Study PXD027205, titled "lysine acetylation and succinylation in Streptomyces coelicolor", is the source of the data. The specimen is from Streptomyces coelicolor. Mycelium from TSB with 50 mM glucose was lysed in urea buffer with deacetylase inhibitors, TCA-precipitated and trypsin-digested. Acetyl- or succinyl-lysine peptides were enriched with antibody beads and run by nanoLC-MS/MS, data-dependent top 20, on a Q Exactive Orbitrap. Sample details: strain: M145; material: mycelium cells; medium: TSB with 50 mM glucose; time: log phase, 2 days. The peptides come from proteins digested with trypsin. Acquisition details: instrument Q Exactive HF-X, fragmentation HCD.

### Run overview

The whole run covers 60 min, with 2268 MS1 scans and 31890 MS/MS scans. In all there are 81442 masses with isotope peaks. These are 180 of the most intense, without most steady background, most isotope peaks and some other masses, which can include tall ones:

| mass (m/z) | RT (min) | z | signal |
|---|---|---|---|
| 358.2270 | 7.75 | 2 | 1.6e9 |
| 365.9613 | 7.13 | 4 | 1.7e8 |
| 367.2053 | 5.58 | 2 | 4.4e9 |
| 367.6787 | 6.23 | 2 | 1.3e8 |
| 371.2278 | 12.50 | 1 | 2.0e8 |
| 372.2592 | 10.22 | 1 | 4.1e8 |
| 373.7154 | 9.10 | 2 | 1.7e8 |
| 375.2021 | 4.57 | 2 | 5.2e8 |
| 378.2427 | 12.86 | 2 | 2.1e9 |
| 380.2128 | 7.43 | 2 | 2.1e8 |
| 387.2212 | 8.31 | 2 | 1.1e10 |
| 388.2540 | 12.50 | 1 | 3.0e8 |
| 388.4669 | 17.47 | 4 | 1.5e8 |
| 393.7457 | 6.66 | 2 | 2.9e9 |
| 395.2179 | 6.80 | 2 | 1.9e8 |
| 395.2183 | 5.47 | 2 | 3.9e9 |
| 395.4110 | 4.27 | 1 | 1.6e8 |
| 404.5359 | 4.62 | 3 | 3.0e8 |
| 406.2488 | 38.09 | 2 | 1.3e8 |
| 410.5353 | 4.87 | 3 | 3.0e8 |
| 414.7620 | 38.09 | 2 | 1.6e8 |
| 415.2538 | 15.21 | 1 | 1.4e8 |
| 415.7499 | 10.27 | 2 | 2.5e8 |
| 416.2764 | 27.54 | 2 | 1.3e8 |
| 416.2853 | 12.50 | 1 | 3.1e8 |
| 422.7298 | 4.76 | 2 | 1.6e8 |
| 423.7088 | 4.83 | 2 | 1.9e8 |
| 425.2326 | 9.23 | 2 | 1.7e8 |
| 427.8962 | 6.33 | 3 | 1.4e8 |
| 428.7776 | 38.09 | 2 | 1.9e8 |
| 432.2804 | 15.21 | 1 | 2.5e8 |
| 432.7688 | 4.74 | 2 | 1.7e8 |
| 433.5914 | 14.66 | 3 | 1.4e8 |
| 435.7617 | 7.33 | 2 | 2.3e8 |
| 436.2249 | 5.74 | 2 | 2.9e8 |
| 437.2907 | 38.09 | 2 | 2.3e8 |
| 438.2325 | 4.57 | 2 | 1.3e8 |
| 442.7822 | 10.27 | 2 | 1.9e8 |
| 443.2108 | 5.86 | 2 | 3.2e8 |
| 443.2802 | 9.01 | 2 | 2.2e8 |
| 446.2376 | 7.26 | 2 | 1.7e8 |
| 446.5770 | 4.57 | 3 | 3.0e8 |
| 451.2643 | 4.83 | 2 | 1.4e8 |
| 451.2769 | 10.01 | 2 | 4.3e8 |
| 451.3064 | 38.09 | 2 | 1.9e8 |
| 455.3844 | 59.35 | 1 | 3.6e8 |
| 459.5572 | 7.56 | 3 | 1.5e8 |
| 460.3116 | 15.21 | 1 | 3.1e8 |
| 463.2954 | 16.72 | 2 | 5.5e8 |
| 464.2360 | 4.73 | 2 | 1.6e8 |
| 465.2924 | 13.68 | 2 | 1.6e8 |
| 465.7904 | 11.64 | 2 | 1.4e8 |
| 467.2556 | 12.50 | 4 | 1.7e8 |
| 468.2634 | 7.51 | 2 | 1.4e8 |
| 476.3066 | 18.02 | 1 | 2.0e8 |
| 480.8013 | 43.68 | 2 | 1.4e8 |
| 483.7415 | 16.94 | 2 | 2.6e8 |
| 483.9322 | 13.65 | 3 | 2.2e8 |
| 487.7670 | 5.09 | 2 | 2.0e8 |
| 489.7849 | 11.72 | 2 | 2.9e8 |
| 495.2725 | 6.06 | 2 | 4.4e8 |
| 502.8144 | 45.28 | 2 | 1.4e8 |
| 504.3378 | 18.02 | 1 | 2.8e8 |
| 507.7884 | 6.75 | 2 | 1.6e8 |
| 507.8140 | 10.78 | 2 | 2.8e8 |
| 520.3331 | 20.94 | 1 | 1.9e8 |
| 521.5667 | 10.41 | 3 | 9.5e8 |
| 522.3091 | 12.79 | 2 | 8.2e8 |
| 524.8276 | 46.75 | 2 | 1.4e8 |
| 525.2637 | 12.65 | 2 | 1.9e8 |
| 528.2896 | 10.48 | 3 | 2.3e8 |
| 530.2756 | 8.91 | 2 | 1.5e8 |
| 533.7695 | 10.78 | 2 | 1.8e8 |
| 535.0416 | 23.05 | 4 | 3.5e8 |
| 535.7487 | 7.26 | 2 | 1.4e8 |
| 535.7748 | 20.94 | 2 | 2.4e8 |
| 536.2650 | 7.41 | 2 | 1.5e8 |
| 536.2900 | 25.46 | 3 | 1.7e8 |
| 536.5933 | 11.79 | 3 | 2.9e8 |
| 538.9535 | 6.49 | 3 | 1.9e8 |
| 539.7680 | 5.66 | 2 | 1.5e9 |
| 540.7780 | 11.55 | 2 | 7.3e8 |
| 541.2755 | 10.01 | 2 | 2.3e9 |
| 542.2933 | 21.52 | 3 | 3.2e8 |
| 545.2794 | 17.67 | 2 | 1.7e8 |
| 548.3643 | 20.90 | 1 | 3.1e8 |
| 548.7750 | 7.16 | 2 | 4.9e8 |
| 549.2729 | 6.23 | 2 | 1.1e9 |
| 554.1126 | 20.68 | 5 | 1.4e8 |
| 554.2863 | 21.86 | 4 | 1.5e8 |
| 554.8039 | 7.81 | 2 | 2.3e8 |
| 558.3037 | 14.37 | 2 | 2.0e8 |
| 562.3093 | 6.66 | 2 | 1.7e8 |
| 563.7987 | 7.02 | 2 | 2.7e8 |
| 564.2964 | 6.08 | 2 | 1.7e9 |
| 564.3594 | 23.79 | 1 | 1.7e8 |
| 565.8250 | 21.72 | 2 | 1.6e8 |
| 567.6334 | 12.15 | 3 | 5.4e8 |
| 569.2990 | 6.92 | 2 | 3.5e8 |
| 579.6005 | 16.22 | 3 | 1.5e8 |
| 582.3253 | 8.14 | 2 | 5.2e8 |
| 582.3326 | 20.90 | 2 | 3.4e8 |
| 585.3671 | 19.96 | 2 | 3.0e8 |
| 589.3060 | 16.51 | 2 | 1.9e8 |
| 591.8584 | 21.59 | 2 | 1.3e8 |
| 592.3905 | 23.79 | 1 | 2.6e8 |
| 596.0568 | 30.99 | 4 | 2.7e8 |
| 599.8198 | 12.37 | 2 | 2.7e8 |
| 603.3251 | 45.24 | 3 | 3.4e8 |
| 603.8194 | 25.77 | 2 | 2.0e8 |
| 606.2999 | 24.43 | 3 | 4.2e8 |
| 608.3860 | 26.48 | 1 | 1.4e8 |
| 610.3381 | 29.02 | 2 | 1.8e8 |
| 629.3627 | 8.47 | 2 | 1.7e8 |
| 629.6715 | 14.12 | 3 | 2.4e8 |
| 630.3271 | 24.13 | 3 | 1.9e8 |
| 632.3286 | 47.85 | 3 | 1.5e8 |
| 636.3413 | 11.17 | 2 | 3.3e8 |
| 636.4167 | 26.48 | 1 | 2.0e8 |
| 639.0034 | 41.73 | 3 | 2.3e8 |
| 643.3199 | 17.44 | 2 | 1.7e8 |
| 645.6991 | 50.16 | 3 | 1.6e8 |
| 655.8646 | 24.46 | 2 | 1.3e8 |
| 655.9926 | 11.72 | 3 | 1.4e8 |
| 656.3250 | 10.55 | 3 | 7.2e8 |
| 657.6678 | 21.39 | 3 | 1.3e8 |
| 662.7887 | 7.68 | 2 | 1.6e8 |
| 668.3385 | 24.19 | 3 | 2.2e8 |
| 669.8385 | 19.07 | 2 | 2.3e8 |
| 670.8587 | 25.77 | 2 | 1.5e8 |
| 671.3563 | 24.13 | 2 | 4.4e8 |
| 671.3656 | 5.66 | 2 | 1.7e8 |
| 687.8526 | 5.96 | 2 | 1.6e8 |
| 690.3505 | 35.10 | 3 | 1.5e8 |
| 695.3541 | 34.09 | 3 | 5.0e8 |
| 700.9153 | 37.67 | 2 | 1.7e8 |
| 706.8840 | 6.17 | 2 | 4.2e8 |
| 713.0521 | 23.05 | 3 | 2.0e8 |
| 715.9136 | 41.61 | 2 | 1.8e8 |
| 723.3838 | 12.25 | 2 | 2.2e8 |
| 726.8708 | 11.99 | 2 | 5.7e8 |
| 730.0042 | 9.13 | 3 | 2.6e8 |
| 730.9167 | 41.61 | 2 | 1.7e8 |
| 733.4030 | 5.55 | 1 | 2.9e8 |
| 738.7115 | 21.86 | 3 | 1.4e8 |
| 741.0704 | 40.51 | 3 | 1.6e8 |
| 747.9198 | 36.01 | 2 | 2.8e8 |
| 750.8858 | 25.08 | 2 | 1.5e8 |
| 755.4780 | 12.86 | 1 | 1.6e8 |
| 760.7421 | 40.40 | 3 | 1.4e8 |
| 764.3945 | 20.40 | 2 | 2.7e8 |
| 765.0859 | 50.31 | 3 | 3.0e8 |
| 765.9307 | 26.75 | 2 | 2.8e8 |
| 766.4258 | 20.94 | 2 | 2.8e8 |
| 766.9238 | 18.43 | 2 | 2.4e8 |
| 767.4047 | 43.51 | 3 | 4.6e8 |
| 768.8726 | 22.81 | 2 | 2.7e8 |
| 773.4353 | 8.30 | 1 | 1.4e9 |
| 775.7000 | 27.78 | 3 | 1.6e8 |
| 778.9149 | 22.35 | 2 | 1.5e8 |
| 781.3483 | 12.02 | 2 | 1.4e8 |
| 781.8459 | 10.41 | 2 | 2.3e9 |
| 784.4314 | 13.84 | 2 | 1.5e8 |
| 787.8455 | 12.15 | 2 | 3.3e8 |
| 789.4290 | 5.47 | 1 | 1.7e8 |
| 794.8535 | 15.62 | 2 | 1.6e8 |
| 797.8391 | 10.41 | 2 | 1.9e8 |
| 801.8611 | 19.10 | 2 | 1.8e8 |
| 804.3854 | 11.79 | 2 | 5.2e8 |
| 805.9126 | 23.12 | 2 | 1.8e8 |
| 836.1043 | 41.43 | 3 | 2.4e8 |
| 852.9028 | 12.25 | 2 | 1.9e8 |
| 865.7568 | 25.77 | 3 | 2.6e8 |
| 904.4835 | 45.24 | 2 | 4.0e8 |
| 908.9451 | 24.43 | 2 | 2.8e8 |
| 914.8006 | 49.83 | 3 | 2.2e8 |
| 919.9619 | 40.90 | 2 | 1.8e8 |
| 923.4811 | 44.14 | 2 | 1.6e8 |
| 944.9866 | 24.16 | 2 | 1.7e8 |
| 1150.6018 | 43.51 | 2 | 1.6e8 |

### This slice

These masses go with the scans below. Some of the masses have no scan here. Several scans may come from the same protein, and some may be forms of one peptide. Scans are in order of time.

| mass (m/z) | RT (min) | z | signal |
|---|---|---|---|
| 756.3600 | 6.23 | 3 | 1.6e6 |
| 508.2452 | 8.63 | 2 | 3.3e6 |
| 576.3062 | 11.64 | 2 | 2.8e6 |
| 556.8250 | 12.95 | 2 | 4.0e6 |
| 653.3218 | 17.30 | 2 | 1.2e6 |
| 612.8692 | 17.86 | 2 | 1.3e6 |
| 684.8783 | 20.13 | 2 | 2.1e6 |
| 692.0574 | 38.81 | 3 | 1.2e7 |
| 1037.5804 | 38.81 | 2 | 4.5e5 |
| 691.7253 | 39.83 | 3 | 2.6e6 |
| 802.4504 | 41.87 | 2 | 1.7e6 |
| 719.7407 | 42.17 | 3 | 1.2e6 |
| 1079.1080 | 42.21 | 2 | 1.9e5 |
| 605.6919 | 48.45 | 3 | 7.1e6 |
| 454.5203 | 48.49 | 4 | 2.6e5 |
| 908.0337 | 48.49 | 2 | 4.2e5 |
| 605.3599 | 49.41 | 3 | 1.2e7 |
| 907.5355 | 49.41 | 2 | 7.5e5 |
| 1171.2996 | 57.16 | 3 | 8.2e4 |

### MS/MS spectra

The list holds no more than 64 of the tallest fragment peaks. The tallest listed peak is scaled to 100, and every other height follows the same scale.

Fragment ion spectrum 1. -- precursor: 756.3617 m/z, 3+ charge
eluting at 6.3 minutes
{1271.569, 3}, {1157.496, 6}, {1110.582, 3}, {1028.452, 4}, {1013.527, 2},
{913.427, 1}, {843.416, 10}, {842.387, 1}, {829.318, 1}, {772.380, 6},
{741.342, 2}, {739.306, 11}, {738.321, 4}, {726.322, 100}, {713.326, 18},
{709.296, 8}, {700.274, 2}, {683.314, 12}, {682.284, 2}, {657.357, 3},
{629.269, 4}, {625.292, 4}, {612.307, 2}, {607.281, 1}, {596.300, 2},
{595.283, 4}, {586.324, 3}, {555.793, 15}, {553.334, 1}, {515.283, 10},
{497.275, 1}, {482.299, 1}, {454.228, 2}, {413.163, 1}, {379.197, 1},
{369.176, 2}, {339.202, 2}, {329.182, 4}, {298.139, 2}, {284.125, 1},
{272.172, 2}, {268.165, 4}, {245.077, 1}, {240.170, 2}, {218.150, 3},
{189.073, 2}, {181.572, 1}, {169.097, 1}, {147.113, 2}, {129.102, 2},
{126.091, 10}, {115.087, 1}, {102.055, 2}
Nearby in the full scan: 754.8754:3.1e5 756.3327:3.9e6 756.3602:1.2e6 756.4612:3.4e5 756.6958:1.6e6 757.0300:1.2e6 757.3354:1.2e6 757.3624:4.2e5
Possible peptides:
  KAEPADETADEPK[Acetyl]ADAAPAEAK	firm
Source protein: Secreted protein (SCO1517, Q9L292)
Fragment assignments: [(102.055, "imm(E)"), (126.091, "imm(K(ac)-NH3)"), (129.102, "y1-H2O"), (147.113, "y1"), (218.150, "y2"), (284.125, "PAD internal"), (298.139, "b6-NH3++"), (329.182, "b3"), (339.202, "PK[Acetyl]A internal"), (369.176, "AEPA internal"), (454.228, "PK[Acetyl]AD internal"), (497.275, "b5"), (515.283, "y5"), (555.793, "y11++"), (586.324, "y6"), (596.300, "PK[Acetyl]ADAA internal"), (657.357, "y7"), (741.342, "b7"), (772.380, "y8"), (842.387, "b8"), (843.416, "y9"), (913.427, "b9"), (1013.527, "y10"), (1028.452, "b10"), (1110.582, "y11"), (1157.496, "b11")]

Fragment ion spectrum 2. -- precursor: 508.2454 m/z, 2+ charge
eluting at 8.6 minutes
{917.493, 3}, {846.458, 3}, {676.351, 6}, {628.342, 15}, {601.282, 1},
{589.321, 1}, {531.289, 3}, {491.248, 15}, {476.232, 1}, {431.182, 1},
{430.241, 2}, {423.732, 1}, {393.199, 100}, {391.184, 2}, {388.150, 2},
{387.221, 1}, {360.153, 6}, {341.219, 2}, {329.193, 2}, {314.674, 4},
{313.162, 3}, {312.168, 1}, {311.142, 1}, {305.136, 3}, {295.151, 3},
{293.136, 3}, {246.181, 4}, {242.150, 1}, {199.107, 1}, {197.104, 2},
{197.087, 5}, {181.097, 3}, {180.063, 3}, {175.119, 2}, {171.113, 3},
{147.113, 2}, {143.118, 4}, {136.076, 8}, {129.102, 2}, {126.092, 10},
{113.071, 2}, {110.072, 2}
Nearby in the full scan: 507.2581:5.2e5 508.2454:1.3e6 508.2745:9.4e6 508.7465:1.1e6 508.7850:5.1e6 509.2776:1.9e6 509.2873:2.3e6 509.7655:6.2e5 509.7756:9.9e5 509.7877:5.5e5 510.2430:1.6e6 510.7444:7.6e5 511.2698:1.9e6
Possible peptides: no reliable match

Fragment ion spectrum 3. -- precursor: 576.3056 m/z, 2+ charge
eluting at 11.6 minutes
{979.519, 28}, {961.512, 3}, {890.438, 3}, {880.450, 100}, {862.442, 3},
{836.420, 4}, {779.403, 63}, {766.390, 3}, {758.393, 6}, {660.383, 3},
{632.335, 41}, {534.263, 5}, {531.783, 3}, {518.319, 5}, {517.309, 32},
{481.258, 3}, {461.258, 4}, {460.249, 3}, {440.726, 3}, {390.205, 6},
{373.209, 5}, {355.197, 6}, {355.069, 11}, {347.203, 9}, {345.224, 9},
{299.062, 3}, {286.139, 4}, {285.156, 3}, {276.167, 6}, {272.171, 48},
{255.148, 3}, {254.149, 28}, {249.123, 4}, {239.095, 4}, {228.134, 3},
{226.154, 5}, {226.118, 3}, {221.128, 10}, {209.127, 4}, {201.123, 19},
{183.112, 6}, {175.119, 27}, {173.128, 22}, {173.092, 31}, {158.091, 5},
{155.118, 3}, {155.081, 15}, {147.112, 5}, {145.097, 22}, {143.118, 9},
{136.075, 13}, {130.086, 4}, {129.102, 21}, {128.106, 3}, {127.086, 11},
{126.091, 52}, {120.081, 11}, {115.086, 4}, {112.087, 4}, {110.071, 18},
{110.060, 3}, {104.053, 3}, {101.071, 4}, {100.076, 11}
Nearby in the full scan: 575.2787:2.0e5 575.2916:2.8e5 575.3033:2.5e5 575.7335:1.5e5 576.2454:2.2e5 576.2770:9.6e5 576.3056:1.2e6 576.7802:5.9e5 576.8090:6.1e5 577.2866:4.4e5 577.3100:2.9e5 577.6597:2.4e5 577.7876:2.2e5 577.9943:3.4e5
Possible peptides:
  ATVTFDK[Acetyl]ATR	firm
Source protein: Diacetylchitobiose uptake system ATP-binding protein MsiK (msiK, Q9L0Q1)
Fragment assignments: [(112.087, "imm(R-NH3)"), (120.081, "imm(F)"), (126.091, "imm(K(ac)-NH3)"), (143.118, "imm(K(ac))"), (145.097, "a2"), (155.081, "b2-H2O"), (158.091, "y1-NH3"), (173.092, "b2"), (173.128, "TV-CO internal"), (175.119, "y1"), (183.112, "TV-H2O internal"), (201.123, "TV internal"), (221.128, "TF-CO internal"), (249.123, "TF internal"), (254.149, "b3-H2O"), (276.167, "y2"), (286.139, "DK[Acetyl] internal"), (347.203, "y3"), (355.197, "b4-H2O"), (373.209, "b4"), (390.205, "y6++"), (440.726, "y7++"), (481.258, "y8-H2O++"), (517.309, "y4"), (531.783, "y9-H2O++"), (632.335, "y5"), (779.403, "y6"), (862.442, "y7-H2O"), (880.450, "y7"), (961.512, "y8-H2O"), (979.519, "y8")]

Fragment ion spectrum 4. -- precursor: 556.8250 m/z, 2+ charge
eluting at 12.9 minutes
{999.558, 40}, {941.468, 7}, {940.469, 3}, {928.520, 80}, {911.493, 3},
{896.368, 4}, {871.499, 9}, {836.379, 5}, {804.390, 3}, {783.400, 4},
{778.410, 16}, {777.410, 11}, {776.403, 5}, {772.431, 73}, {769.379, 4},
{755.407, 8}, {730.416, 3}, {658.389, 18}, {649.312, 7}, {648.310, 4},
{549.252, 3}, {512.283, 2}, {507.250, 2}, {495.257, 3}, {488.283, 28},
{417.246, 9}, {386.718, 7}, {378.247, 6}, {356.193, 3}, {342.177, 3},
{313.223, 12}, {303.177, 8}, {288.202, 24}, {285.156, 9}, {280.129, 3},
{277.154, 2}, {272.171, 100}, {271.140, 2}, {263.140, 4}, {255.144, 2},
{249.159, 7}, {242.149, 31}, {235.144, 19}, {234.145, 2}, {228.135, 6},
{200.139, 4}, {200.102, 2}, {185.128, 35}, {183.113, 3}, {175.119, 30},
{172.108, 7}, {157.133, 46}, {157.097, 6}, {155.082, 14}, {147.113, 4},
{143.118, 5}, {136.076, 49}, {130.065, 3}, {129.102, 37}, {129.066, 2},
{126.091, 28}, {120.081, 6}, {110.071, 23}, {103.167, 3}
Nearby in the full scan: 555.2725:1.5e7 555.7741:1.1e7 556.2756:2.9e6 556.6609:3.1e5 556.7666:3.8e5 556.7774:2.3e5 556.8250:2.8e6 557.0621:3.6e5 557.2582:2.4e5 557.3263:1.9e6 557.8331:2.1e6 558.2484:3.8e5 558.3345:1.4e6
Possible peptides:
  IAGVNK[Acetyl]AEIR	firm
Source protein: Diacetylchitobiose uptake system ATP-binding protein MsiK (msiK, Q9L0Q1)
Fragment assignments: [(126.091, "imm(K(ac)-NH3)"), (129.066, "AG internal"), (129.102, "GV-CO internal"), (143.118, "imm(K(ac))"), (157.097, "GV internal"), (157.133, "a2"), (175.119, "y1"), (185.128, "b2"), (228.135, "AGV internal"), (242.149, "b3"), (271.140, "GVN internal"), (285.156, "NK[Acetyl] internal"), (288.202, "y2"), (342.177, "AGVN internal"), (356.193, "NK[Acetyl]A internal"), (386.718, "y6++"), (417.246, "y3"), (488.283, "y4"), (658.389, "y5"), (755.407, "y6-NH3"), (772.431, "y6"), (871.499, "y7"), (911.493, "y8-NH3"), (928.520, "y8"), (999.558, "y9")]

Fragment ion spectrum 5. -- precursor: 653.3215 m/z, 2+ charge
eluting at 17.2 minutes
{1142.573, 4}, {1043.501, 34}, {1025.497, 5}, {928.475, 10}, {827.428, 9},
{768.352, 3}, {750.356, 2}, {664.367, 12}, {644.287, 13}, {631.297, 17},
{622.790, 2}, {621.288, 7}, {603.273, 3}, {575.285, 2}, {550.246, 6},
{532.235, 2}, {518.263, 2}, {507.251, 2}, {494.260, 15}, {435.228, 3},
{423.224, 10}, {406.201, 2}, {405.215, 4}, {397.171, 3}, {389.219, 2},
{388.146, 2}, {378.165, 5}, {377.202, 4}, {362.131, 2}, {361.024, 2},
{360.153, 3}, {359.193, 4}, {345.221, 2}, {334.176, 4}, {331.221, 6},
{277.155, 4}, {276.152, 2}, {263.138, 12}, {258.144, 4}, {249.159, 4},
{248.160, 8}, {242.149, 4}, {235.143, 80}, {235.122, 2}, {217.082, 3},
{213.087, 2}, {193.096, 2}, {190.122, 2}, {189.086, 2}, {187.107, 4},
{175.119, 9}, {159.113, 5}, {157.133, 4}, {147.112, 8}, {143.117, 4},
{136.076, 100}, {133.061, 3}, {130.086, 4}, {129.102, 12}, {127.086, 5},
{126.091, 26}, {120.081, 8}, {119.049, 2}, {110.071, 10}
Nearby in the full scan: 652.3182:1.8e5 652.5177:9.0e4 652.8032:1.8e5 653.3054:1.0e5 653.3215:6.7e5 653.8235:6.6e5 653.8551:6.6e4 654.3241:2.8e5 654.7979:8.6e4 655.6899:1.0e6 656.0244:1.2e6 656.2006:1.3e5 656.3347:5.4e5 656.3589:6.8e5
Possible peptides:
  YVDTYK[Acetyl]AFEK	firm
Source protein: Oxidoreductase (SCO6551, Q9ZBW7)
Fragment assignments: [(120.081, "imm(F)"), (126.091, "imm(K(ac)-NH3)"), (129.102, "y1-H2O"), (130.086, "y1-NH3"), (136.076, "imm(Y)"), (143.117, "imm(K(ac))"), (147.112, "y1"), (189.086, "DT-CO internal"), (217.082, "DT internal"), (235.143, "a2"), (242.149, "K[Acetyl]A internal"), (258.144, "y2-H2O"), (263.138, "b2"), (276.152, "y2"), (334.176, "YK[Acetyl] internal"), (360.153, "b3-H2O"), (378.165, "b3"), (389.219, "K[Acetyl]AF internal"), (405.215, "y3-H2O"), (406.201, "y3-NH3"), (423.224, "y3"), (494.260, "y4"), (518.263, "K[Acetyl]AFE internal"), (550.246, "DTYK[Acetyl] internal"), (664.367, "y5"), (827.428, "y6"), (928.475, "y7"), (1025.497, "y8-H2O"), (1043.501, "y8"), (1142.573, "y9")]

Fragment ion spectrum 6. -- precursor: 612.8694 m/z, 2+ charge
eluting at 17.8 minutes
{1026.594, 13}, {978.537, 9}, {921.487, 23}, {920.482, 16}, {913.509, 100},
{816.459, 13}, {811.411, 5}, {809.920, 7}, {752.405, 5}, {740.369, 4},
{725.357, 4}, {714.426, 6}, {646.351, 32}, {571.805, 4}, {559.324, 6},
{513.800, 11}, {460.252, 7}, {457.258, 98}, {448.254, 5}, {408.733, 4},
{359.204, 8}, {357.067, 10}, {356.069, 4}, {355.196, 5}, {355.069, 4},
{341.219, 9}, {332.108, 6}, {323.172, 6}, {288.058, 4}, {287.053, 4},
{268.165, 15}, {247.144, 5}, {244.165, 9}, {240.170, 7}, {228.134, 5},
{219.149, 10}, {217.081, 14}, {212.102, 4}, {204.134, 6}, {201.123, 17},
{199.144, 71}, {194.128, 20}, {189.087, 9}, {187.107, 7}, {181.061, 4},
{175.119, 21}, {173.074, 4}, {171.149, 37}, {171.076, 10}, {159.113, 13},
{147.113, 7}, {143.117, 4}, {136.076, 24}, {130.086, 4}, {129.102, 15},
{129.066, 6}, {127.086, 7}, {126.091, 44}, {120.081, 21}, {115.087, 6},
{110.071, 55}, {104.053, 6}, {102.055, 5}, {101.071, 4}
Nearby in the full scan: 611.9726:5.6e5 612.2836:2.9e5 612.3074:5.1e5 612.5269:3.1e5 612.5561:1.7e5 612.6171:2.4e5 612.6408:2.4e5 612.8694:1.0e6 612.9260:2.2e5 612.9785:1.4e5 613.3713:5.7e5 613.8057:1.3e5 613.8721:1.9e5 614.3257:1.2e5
Possible peptides:
  VVIPK[Acetyl]SVTPSR	firm
Source protein: Oxidoreductase (SCO6551, Q9ZBW7)
Fragment assignments: [(126.091, "imm(K(ac)-NH3)"), (143.117, "imm(K(ac))"), (159.113, "SV-CO internal"), (171.149, "a2"), (175.119, "y1"), (187.107, "SV internal"), (199.144, "b2"), (201.123, "VT internal"), (240.170, "PK[Acetyl]-CO internal"), (268.165, "PK[Acetyl] internal"), (355.196, "PK[Acetyl]S internal"), (359.204, "y3"), (408.733, "y7++"), (448.254, "y8-H2O++"), (457.258, "y8++"), (460.252, "y4"), (513.800, "y9++"), (559.324, "y5"), (646.351, "y6"), (816.459, "y7"), (913.509, "y8"), (1026.594, "y9")]

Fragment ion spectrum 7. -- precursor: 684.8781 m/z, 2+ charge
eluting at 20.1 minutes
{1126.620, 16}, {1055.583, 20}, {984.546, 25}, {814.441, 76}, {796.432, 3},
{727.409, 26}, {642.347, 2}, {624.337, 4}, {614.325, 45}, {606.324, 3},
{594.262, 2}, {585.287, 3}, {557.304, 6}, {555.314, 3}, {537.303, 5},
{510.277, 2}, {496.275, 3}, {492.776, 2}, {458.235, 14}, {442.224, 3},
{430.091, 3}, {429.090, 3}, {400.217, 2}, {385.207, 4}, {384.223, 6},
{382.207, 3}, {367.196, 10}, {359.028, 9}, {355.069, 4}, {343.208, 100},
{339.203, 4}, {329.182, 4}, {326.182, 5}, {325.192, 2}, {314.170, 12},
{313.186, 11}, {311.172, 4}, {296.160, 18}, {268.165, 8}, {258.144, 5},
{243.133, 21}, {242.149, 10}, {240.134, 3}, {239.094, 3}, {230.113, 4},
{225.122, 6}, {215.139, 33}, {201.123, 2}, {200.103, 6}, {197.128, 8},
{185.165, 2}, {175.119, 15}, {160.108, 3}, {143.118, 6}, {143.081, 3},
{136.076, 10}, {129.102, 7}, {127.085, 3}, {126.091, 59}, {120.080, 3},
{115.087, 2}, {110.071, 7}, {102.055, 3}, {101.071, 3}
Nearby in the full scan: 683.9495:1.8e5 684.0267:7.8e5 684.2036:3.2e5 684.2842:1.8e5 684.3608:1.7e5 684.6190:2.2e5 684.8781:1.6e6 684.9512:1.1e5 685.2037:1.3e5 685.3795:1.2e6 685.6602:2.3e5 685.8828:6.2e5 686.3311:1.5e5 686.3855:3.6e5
Possible peptides:
  ELAAK[Acetyl]SLGVDPAR	firm
Source protein: Purine nucleoside phosphorylase SCO2081 (SCO2081, P45497)
Fragment assignments: [(102.055, "a1"), (115.087, "AA-CO internal"), (126.091, "imm(K(ac)-NH3)"), (143.081, "AA internal"), (143.118, "imm(K(ac))"), (175.119, "y1"), (201.123, "SL internal"), (215.139, "a2"), (225.122, "b2-H2O"), (240.134, "K[Acetyl]S-H2O internal"), (242.149, "AK[Acetyl] internal"), (243.133, "b2"), (258.144, "K[Acetyl]S internal"), (296.160, "b3-H2O"), (311.172, "AK[Acetyl]S-H2O internal"), (313.186, "AAK[Acetyl] internal"), (314.170, "b3"), (326.182, "y3-NH3"), (329.182, "AK[Acetyl]S internal"), (343.208, "y3"), (367.196, "b4-H2O"), (385.207, "b4"), (400.217, "AAK[Acetyl]S internal"), (458.235, "y4"), (492.776, "y9++"), (537.303, "b5-H2O"), (555.314, "b5"), (557.304, "y5"), (614.325, "y6"), (624.337, "b6-H2O"), (642.347, "b6"), (727.409, "y7"), (796.432, "y8-H2O"), (814.441, "y8"), (984.546, "y9"), (1055.583, "y10"), (1126.620, "y11")]

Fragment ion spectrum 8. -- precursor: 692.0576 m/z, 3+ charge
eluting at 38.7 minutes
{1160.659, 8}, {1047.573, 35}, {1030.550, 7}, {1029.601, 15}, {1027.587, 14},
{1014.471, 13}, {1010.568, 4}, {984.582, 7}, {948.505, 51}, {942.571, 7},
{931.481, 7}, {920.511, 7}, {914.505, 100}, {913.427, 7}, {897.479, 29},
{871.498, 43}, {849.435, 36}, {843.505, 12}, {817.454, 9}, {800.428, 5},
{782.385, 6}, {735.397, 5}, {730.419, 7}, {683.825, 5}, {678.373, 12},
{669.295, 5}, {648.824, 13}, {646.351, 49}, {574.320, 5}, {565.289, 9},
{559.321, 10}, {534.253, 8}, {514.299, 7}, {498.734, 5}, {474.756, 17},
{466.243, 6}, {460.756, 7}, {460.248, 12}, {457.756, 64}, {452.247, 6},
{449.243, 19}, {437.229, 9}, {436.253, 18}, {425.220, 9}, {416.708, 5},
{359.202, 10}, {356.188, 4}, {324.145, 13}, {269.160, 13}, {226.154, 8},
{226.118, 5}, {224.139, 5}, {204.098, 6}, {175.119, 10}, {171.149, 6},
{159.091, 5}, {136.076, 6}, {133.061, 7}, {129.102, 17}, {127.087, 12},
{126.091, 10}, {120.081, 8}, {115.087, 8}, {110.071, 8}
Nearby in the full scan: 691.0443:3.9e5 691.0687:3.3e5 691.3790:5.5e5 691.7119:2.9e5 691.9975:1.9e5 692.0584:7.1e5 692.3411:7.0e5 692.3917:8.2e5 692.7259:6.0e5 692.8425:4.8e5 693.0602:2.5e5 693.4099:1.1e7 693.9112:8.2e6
Compared with scan 6, the neutral mass is about 849.43 Da heavier. Recurring here: that scan's y1, y3, y4, y5 and y6.
Possible peptides:
  WHLQLGNVVIPK[Carbamyl]SVTPSR	good
Source protein: Oxidoreductase (SCO6551, Q9ZBW7)
Fragment assignments: [(110.071, "imm(H)"), (159.091, "imm(W)"), (175.119, "y1"), (269.160, "PK[Carbamyl] internal"), (324.145, "b2"), (359.202, "y3"), (416.708, "b7-NH3++"), (425.220, "b7++"), (437.229, "b3"), (449.243, "y8-NH3++"), (457.756, "y8++"), (460.248, "y4"), (466.243, "b8-NH3++"), (474.756, "b8++"), (514.299, "y9++"), (559.321, "y5"), (565.289, "b4"), (646.351, "y6"), (678.373, "b5"), (735.397, "b6"), (800.428, "y7-NH3"), (817.454, "y7"), (849.435, "b7"), (897.479, "y8-NH3"), (914.505, "y8"), (920.511, "a8"), (931.481, "b8-NH3"), (948.505, "b8"), (1010.568, "y9-NH3"), (1027.587, "y9"), (1030.550, "b9-NH3"), (1047.573, "b9"), (1160.659, "b10")]

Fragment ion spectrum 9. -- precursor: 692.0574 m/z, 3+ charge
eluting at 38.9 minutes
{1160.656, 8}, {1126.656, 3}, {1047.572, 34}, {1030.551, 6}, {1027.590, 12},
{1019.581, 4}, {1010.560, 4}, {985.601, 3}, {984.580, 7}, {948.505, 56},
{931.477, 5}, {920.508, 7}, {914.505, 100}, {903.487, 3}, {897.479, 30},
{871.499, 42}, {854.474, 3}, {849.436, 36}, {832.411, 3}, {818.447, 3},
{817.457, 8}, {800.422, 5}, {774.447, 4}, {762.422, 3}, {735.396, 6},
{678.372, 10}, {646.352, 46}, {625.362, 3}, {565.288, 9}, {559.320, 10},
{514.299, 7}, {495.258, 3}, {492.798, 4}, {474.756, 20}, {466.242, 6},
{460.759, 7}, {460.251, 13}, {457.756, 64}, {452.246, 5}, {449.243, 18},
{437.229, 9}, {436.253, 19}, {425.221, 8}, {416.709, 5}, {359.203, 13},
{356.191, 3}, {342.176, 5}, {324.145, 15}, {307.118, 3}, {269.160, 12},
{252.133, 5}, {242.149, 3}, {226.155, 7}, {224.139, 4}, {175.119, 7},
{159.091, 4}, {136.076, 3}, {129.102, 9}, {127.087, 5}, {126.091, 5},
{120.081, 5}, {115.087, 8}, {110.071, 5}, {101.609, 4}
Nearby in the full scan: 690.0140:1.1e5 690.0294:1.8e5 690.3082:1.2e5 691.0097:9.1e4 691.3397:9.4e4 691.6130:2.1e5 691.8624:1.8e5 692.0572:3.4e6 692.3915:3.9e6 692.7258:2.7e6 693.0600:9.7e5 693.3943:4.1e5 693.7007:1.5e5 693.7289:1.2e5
The same precursor as scan 8 and at about the same time. Recurring here: scan 8's y4, y5, y6, y7, y8, y8++, y9 and y9++.
Possible peptides:
  WHLQLGNVVIPK[Carbamyl]SVTPSR	good
Source protein: Oxidoreductase (SCO6551, Q9ZBW7)
Fragment assignments: [(110.071, "imm(H)"), (159.091, "imm(W)"), (175.119, "y1"), (242.149, "LQ internal"), (269.160, "PK[Carbamyl] internal"), (324.145, "b2"), (342.176, "y3-NH3"), (356.191, "PK[Carbamyl]S internal"), (359.203, "y3"), (416.709, "b7-NH3++"), (425.221, "b7++"), (437.229, "b3"), (449.243, "y8-NH3++"), (457.756, "y8++"), (460.251, "y4"), (466.242, "b8-NH3++"), (474.756, "b8++"), (514.299, "y9++"), (559.320, "y5"), (565.288, "b4"), (646.352, "y6"), (678.372, "b5"), (735.396, "b6"), (800.422, "y7-NH3"), (817.457, "y7"), (832.411, "b7-NH3"), (849.436, "b7"), (897.479, "y8-NH3"), (914.505, "y8"), (920.508, "a8"), (931.477, "b8-NH3"), (948.505, "b8"), (1010.560, "y9-NH3"), (1019.581, "a9"), (1027.590, "y9"), (1030.551, "b9-NH3"), (1047.572, "b9"), (1126.656, "y10"), (1160.656, "b10")]

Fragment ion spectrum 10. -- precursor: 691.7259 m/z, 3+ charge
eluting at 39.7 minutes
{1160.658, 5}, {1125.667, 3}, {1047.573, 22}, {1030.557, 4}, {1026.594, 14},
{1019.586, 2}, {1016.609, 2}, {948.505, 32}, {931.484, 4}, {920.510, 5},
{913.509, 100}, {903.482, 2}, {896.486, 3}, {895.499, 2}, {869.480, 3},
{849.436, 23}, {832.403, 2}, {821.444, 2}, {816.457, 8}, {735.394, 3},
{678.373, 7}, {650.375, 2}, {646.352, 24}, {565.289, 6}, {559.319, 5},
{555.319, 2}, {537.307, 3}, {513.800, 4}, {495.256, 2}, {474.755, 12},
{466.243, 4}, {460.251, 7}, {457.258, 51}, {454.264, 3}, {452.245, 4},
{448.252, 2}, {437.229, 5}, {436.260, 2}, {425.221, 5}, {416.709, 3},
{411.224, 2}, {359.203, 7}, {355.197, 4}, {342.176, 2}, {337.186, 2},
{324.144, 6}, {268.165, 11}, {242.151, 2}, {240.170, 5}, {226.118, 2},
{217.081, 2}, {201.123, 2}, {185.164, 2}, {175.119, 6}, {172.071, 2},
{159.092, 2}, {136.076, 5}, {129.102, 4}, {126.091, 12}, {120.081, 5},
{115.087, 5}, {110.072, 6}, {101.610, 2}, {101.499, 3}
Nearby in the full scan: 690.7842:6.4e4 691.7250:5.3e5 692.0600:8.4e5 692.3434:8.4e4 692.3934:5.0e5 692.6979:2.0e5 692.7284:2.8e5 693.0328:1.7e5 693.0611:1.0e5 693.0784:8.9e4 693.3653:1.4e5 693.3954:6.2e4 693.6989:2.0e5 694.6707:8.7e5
Relative to scan 6, this peptide measures about 848.43 Da heavier. Shared peaks include scan 6's y4, y5, y6, y7, y8, y8++, y9 and y9++. Moved by the same mass: scan 6's b2 to 1047.573 (b9 here).
Possible peptides:
  WHLQLGNVVIPK[Acetyl]SVTPSR	firm
Source protein: Oxidoreductase (SCO6551, Q9ZBW7)
Fragment assignments: [(110.072, "imm(H)"), (126.091, "imm(K(ac)-NH3)"), (159.092, "imm(W)"), (172.071, "GN internal"), (175.119, "y1"), (201.123, "VT internal"), (240.170, "PK[Acetyl]-CO internal"), (242.151, "LQ internal"), (268.165, "PK[Acetyl] internal"), (324.144, "b2"), (337.186, "PK[Acetyl]S-H2O internal"), (342.176, "y3-NH3"), (355.197, "PK[Acetyl]S internal"), (359.203, "y3"), (416.709, "b7-NH3++"), (425.221, "b7++"), (437.229, "b3"), (448.252, "y8-H2O++"), (454.264, "PK[Acetyl]SV internal"), (457.258, "y8++"), (460.251, "y4"), (466.243, "b8-NH3++"), (474.755, "b8++"), (513.800, "y9++"), (559.319, "y5"), (565.289, "b4"), (646.352, "y6"), (650.375, "a5"), (678.373, "b5"), (735.394, "b6"), (816.457, "y7"), (821.444, "a7"), (832.403, "b7-NH3"), (849.436, "b7"), (895.499, "y8-H2O"), (896.486, "y8-NH3"), (913.509, "y8"), (920.510, "a8"), (931.484, "b8-NH3"), (948.505, "b8"), (1026.594, "y9"), (1047.573, "b9"), (1125.667, "y10"), (1160.658, "b10")]

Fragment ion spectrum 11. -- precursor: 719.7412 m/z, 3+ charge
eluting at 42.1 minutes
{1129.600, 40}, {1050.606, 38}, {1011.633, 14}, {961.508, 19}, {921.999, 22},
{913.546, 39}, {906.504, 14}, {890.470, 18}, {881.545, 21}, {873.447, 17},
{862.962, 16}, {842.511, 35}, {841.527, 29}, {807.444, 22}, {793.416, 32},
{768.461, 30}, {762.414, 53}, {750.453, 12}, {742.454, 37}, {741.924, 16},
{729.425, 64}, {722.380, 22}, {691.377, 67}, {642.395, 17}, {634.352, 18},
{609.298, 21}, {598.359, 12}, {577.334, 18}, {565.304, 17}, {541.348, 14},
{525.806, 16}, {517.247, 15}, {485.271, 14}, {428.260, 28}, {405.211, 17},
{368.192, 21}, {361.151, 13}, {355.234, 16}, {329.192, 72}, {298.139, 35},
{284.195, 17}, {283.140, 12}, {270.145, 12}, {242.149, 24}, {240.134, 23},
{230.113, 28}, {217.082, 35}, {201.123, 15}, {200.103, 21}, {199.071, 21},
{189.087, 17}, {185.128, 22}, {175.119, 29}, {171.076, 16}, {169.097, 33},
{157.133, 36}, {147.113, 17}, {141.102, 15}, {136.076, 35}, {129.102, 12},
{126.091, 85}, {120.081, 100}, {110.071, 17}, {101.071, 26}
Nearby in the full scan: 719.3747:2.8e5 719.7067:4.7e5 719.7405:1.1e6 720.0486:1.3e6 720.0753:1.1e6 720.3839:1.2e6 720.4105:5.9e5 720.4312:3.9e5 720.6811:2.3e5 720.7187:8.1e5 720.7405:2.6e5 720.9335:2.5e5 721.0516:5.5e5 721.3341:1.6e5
Possible peptides:
  ALGATALK[Acetyl]IFPAAQAGGPAYVK	firm
Source protein: Aldolase (SCO0852, Q9RCV9)
Fragment assignments: [(101.071, "imm(Q)"), (120.081, "imm(F)"), (126.091, "imm(K(ac)-NH3)"), (129.102, "y1-H2O"), (136.076, "imm(Y)"), (147.113, "y1"), (157.133, "a2"), (185.128, "b2"), (230.113, "GAT internal"), (240.134, "PAA internal"), (242.149, "b3"), (283.140, "AGGP internal"), (355.234, "ALK[Acetyl] internal"), (368.192, "PAAQ internal"), (485.271, "b6"), (565.304, "y12++"), (577.334, "y5"), (598.359, "b7"), (634.352, "y6"), (691.377, "y7"), (750.453, "b8-H2O"), (762.414, "y8"), (768.461, "b8"), (873.447, "y9-NH3"), (881.545, "b9"), (890.470, "y9"), (961.508, "y10"), (1129.600, "y12")]

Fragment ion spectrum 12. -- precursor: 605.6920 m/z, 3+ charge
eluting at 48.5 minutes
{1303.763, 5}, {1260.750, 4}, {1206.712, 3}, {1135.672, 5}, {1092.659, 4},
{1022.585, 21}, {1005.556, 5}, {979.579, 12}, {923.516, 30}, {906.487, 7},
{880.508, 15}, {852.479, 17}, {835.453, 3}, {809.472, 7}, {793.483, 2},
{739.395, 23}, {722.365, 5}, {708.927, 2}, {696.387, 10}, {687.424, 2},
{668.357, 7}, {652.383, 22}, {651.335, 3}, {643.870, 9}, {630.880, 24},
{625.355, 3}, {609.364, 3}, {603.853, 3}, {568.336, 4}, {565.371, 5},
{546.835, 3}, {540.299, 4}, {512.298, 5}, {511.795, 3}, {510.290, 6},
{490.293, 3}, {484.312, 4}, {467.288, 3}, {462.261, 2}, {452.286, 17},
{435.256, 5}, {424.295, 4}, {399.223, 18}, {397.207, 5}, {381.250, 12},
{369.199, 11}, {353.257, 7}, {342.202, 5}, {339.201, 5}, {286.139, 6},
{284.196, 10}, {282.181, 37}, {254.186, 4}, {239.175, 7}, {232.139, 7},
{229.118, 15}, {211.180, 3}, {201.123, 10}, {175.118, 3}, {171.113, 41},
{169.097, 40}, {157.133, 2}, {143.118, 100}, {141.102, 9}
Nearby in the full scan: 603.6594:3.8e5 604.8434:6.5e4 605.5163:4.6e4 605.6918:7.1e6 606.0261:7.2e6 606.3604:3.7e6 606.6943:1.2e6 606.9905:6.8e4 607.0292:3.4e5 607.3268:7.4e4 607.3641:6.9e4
Possible peptides:
  GILDIPAIVAIAQK[Carbamyl]HGR	good
Source protein: Oxidoreductase (SCO6551, Q9ZBW7)
Fragment assignments: [(141.102, "PA-CO internal"), (143.118, "a2"), (169.097, "PA internal"), (171.113, "b2"), (175.118, "y1"), (201.123, "LD-CO internal"), (229.118, "LD internal"), (232.139, "y2"), (282.181, "IPA internal"), (284.196, "b3"), (342.202, "ILD internal"), (369.199, "y3"), (381.250, "PAIV internal"), (397.207, "DIPA internal"), (399.223, "b4"), (452.286, "PAIVA internal"), (462.261, "y8++"), (511.795, "y9++"), (540.299, "y4"), (565.371, "PAIVAI internal"), (568.336, "y10++"), (603.853, "y11++"), (609.364, "b6"), (643.870, "y12-NH3++"), (651.335, "y5-NH3"), (652.383, "y12++"), (668.357, "y5"), (708.927, "y13++"), (722.365, "y6-NH3"), (739.395, "y6"), (793.483, "b8"), (835.453, "y7-NH3"), (852.479, "y7"), (906.487, "y8-NH3"), (923.516, "y8"), (1005.556, "y9-NH3"), (1022.585, "y9"), (1135.672, "y10"), (1206.712, "y11"), (1303.763, "y12")]

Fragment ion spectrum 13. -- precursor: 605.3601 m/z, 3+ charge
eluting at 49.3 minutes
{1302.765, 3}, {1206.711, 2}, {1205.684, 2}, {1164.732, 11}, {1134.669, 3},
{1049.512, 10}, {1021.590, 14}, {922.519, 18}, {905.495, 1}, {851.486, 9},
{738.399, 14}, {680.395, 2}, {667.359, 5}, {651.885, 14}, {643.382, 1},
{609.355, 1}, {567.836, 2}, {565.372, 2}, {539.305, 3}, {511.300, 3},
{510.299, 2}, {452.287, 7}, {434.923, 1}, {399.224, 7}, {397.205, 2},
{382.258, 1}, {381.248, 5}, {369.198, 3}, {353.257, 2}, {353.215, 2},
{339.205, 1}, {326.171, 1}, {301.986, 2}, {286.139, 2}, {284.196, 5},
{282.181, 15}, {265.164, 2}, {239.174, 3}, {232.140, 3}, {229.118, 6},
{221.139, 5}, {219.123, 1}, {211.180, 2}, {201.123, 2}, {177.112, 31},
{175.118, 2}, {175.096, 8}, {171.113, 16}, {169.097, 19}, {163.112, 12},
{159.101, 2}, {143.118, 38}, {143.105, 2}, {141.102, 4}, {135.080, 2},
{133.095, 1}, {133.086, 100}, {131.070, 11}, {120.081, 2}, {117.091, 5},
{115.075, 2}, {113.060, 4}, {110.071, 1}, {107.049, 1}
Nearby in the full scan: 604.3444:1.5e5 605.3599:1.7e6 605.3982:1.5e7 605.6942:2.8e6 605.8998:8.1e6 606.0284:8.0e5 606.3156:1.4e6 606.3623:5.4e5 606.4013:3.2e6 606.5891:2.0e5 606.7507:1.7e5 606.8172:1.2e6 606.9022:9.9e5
Relative to scan 12, the neutral mass is about 1.00 Da lighter. Shared peaks include scan 12's b2, b3, b4, b6, y1, y2 and y3. Shifted by that mass: scan 12's y4 to 539.305, y5 to 667.359, y6 to 738.399, y7 to 851.486, y8 to 922.519.
Possible peptides:
  GILDIPAIVAIAQK[Acetyl]HGR	firm
Source protein: Oxidoreductase (SCO6551, Q9ZBW7)
Fragment assignments: [(110.071, "imm(H)"), (143.118, "a2"), (171.113, "b2"), (175.118, "y1"), (232.140, "y2"), (282.181, "IPA internal"), (284.196, "b3"), (326.171, "DIP internal"), (369.198, "y3"), (381.248, "PAIV internal"), (397.205, "DIPA internal"), (399.224, "b4"), (452.287, "PAIVA internal"), (511.300, "y9++"), (539.305, "y4"), (565.372, "PAIVAI internal"), (567.836, "y10++"), (609.355, "b6"), (651.885, "y12++"), (667.359, "y5"), (680.395, "b7"), (738.399, "y6"), (851.486, "y7"), (905.495, "y8-NH3"), (922.519, "y8"), (1021.590, "y9"), (1134.669, "y10"), (1302.765, "y12")]

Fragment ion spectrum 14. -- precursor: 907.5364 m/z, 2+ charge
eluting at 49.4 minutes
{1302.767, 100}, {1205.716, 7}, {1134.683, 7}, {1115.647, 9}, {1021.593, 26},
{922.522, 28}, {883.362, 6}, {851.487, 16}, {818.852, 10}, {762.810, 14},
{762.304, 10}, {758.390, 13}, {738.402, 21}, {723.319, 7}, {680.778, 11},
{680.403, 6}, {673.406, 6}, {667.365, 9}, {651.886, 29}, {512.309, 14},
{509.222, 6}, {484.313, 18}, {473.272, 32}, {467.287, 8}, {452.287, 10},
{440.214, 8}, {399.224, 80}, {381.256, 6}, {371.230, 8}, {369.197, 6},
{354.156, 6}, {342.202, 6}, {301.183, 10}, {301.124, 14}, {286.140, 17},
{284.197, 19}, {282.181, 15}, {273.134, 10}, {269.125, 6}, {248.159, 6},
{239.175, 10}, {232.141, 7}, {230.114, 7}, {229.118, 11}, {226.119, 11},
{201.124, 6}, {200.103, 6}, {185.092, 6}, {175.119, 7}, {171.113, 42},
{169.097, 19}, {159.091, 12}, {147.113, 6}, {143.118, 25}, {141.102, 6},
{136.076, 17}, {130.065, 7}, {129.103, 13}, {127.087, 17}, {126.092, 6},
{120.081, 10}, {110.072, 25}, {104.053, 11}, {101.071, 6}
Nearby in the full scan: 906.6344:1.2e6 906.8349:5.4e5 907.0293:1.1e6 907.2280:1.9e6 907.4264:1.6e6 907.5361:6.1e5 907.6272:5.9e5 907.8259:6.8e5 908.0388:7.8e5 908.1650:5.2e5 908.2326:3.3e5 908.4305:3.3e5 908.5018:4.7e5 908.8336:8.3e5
Same neutral mass as scan 13, at another charge and at about the same time. The peaks in common include that scan's y5, y6, y7, y8, y9, y10, y12 and y12++.
Possible peptides:
  GILDIPAIVAIAQK[Acetyl]HGR	firm
Source protein: Oxidoreductase (SCO6551, Q9ZBW7)
Fragment assignments: [(101.071, "imm(Q)"), (110.072, "imm(H)"), (126.092, "imm(K(ac)-NH3)"), (141.102, "PA-CO internal"), (143.118, "a2"), (169.097, "PA internal"), (171.113, "b2"), (175.119, "y1"), (200.103, "AQ internal"), (201.124, "LD-CO internal"), (229.118, "LD internal"), (232.141, "y2"), (282.181, "IPA internal"), (284.197, "b3"), (342.202, "ILD internal"), (369.197, "y3"), (371.230, "a4"), (399.224, "b4"), (452.287, "PAIVA internal"), (484.313, "a5"), (512.309, "b5"), (651.886, "y12++"), (667.365, "y5"), (680.403, "b7"), (738.402, "y6"), (851.487, "y7"), (922.522, "y8"), (1021.593, "y9"), (1134.683, "y10"), (1205.716, "y11"), (1302.767, "y12")]

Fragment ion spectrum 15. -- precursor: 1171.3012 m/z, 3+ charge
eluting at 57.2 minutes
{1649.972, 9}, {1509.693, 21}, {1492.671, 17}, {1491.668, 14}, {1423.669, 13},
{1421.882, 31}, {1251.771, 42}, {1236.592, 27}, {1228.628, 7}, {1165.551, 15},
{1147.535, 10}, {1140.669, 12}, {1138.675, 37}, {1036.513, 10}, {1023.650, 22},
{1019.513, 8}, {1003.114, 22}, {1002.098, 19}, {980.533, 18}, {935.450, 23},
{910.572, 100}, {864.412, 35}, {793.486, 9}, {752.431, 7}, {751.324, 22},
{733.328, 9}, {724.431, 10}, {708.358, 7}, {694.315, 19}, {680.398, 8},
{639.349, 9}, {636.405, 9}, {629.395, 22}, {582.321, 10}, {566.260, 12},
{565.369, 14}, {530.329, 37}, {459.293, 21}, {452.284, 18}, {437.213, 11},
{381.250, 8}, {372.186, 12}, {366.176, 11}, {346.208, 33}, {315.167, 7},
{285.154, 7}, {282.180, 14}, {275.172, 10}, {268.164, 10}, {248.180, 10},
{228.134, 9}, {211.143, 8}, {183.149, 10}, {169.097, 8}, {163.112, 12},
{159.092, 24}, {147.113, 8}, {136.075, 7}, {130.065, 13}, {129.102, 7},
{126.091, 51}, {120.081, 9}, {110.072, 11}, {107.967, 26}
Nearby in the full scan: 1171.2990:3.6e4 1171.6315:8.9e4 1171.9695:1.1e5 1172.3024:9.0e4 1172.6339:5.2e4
Possible peptides:
  EVHAEQGIATEAWSPLGSGK[Acetyl]GILDIPAIVAIAQK	firm
Source protein: Oxidoreductase (SCO6551, Q9ZBW7)
Fragment assignments: [(110.072, "imm(H)"), (126.091, "imm(K(ac)-NH3)"), (129.102, "y1-H2O"), (147.113, "y1"), (159.092, "imm(W)"), (169.097, "PA internal"), (183.149, "PL-CO internal"), (211.143, "PL internal"), (228.134, "GK[Acetyl] internal"), (268.164, "PLG internal"), (275.172, "y2"), (282.180, "IPA internal"), (285.154, "GK[Acetyl]G internal"), (315.167, "SGK[Acetyl] internal"), (346.208, "y3"), (366.176, "b3"), (372.186, "GSGK[Acetyl] internal"), (381.250, "PAIV internal"), (437.213, "b4"), (452.284, "PAIVA internal"), (459.293, "y4"), (530.329, "y5"), (565.369, "PAIVAI internal"), (566.260, "b5"), (582.321, "PLGSGK[Acetyl] internal"), (629.395, "y6"), (694.315, "b6"), (733.328, "b7-H2O"), (751.324, "b7"), (864.412, "b8"), (910.572, "y9"), (935.450, "b9"), (1002.098, "y20++"), (1023.650, "y10"), (1036.513, "b10"), (1138.675, "y11"), (1147.535, "b11-H2O"), (1165.551, "b11"), (1236.592, "b12"), (1251.771, "y12"), (1421.882, "y14"), (1491.668, "b14-H2O"), (1492.671, "b14-NH3"), (1509.693, "b14")]

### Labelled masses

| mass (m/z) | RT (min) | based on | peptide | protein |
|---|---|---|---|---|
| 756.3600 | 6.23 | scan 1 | KAEPADETADEPK[Acetyl]ADAAPAEAK | Secreted protein (Q9L292) |
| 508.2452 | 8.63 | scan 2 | unassigned | - |
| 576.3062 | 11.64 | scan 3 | ATVTFDK[Acetyl]ATR | msiK |
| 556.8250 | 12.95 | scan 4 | IAGVNK[Acetyl]AEIR | msiK |
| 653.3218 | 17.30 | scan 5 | YVDTYK[Acetyl]AFEK | Oxidoreductase (Q9ZBW7) |
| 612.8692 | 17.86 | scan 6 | VVIPK[Acetyl]SVTPSR | Oxidoreductase (Q9ZBW7) |
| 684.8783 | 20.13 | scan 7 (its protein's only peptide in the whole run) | ELAAK[Acetyl]SLGVDPAR | SCO2081 (rests on one peptide) |
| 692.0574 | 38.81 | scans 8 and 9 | WHLQLGNVVIPK[Carbamyl]SVTPSR | Oxidoreductase (Q9ZBW7) |
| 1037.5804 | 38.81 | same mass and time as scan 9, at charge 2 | WHLQLGNVVIPK[Carbamyl]SVTPSR | Oxidoreductase (Q9ZBW7) |
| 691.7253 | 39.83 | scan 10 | WHLQLGNVVIPK[Acetyl]SVTPSR | Oxidoreductase (Q9ZBW7) |
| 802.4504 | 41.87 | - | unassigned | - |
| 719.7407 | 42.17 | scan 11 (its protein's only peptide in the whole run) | ALGATALK[Acetyl]IFPAAQAGGPAYVK | Aldolase (Q9RCV9) (rests on one peptide) |
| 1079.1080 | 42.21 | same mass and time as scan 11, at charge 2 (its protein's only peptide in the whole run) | ALGATALK[Acetyl]IFPAAQAGGPAYVK | Aldolase (Q9RCV9) (rests on one peptide) |
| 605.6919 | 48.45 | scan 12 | GILDIPAIVAIAQK[Carbamyl]HGR | Oxidoreductase (Q9ZBW7) |
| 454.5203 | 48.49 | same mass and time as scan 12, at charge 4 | GILDIPAIVAIAQK[Carbamyl]HGR | Oxidoreductase (Q9ZBW7) |
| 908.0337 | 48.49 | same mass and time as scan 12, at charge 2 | GILDIPAIVAIAQK[Carbamyl]HGR | Oxidoreductase (Q9ZBW7) |
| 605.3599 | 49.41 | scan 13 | GILDIPAIVAIAQK[Acetyl]HGR | Oxidoreductase (Q9ZBW7) |
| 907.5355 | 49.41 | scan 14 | GILDIPAIVAIAQK[Acetyl]HGR | Oxidoreductase (Q9ZBW7) |
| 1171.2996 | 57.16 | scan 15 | EVHAEQGIATEAWSPLGSGK[Acetyl]GILDIPAIVAIAQK | Oxidoreductase (Q9ZBW7) |

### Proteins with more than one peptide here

- Scans 3 and 4: 2 peptides of Diacetylchitobiose uptake system ATP-binding protein MsiK (msiK, Q9L0Q1). These scans cover residues 2-11 and 104-113 of its 378 residues.
- Scans 5, 6, 8, 9, 10, 12, 13, 14 and 15: 5 peptides of Oxidoreductase (SCO6551, Q9ZBW7). These scans cover residues 119-128, 177-213 and 222-239 of its 277 residues.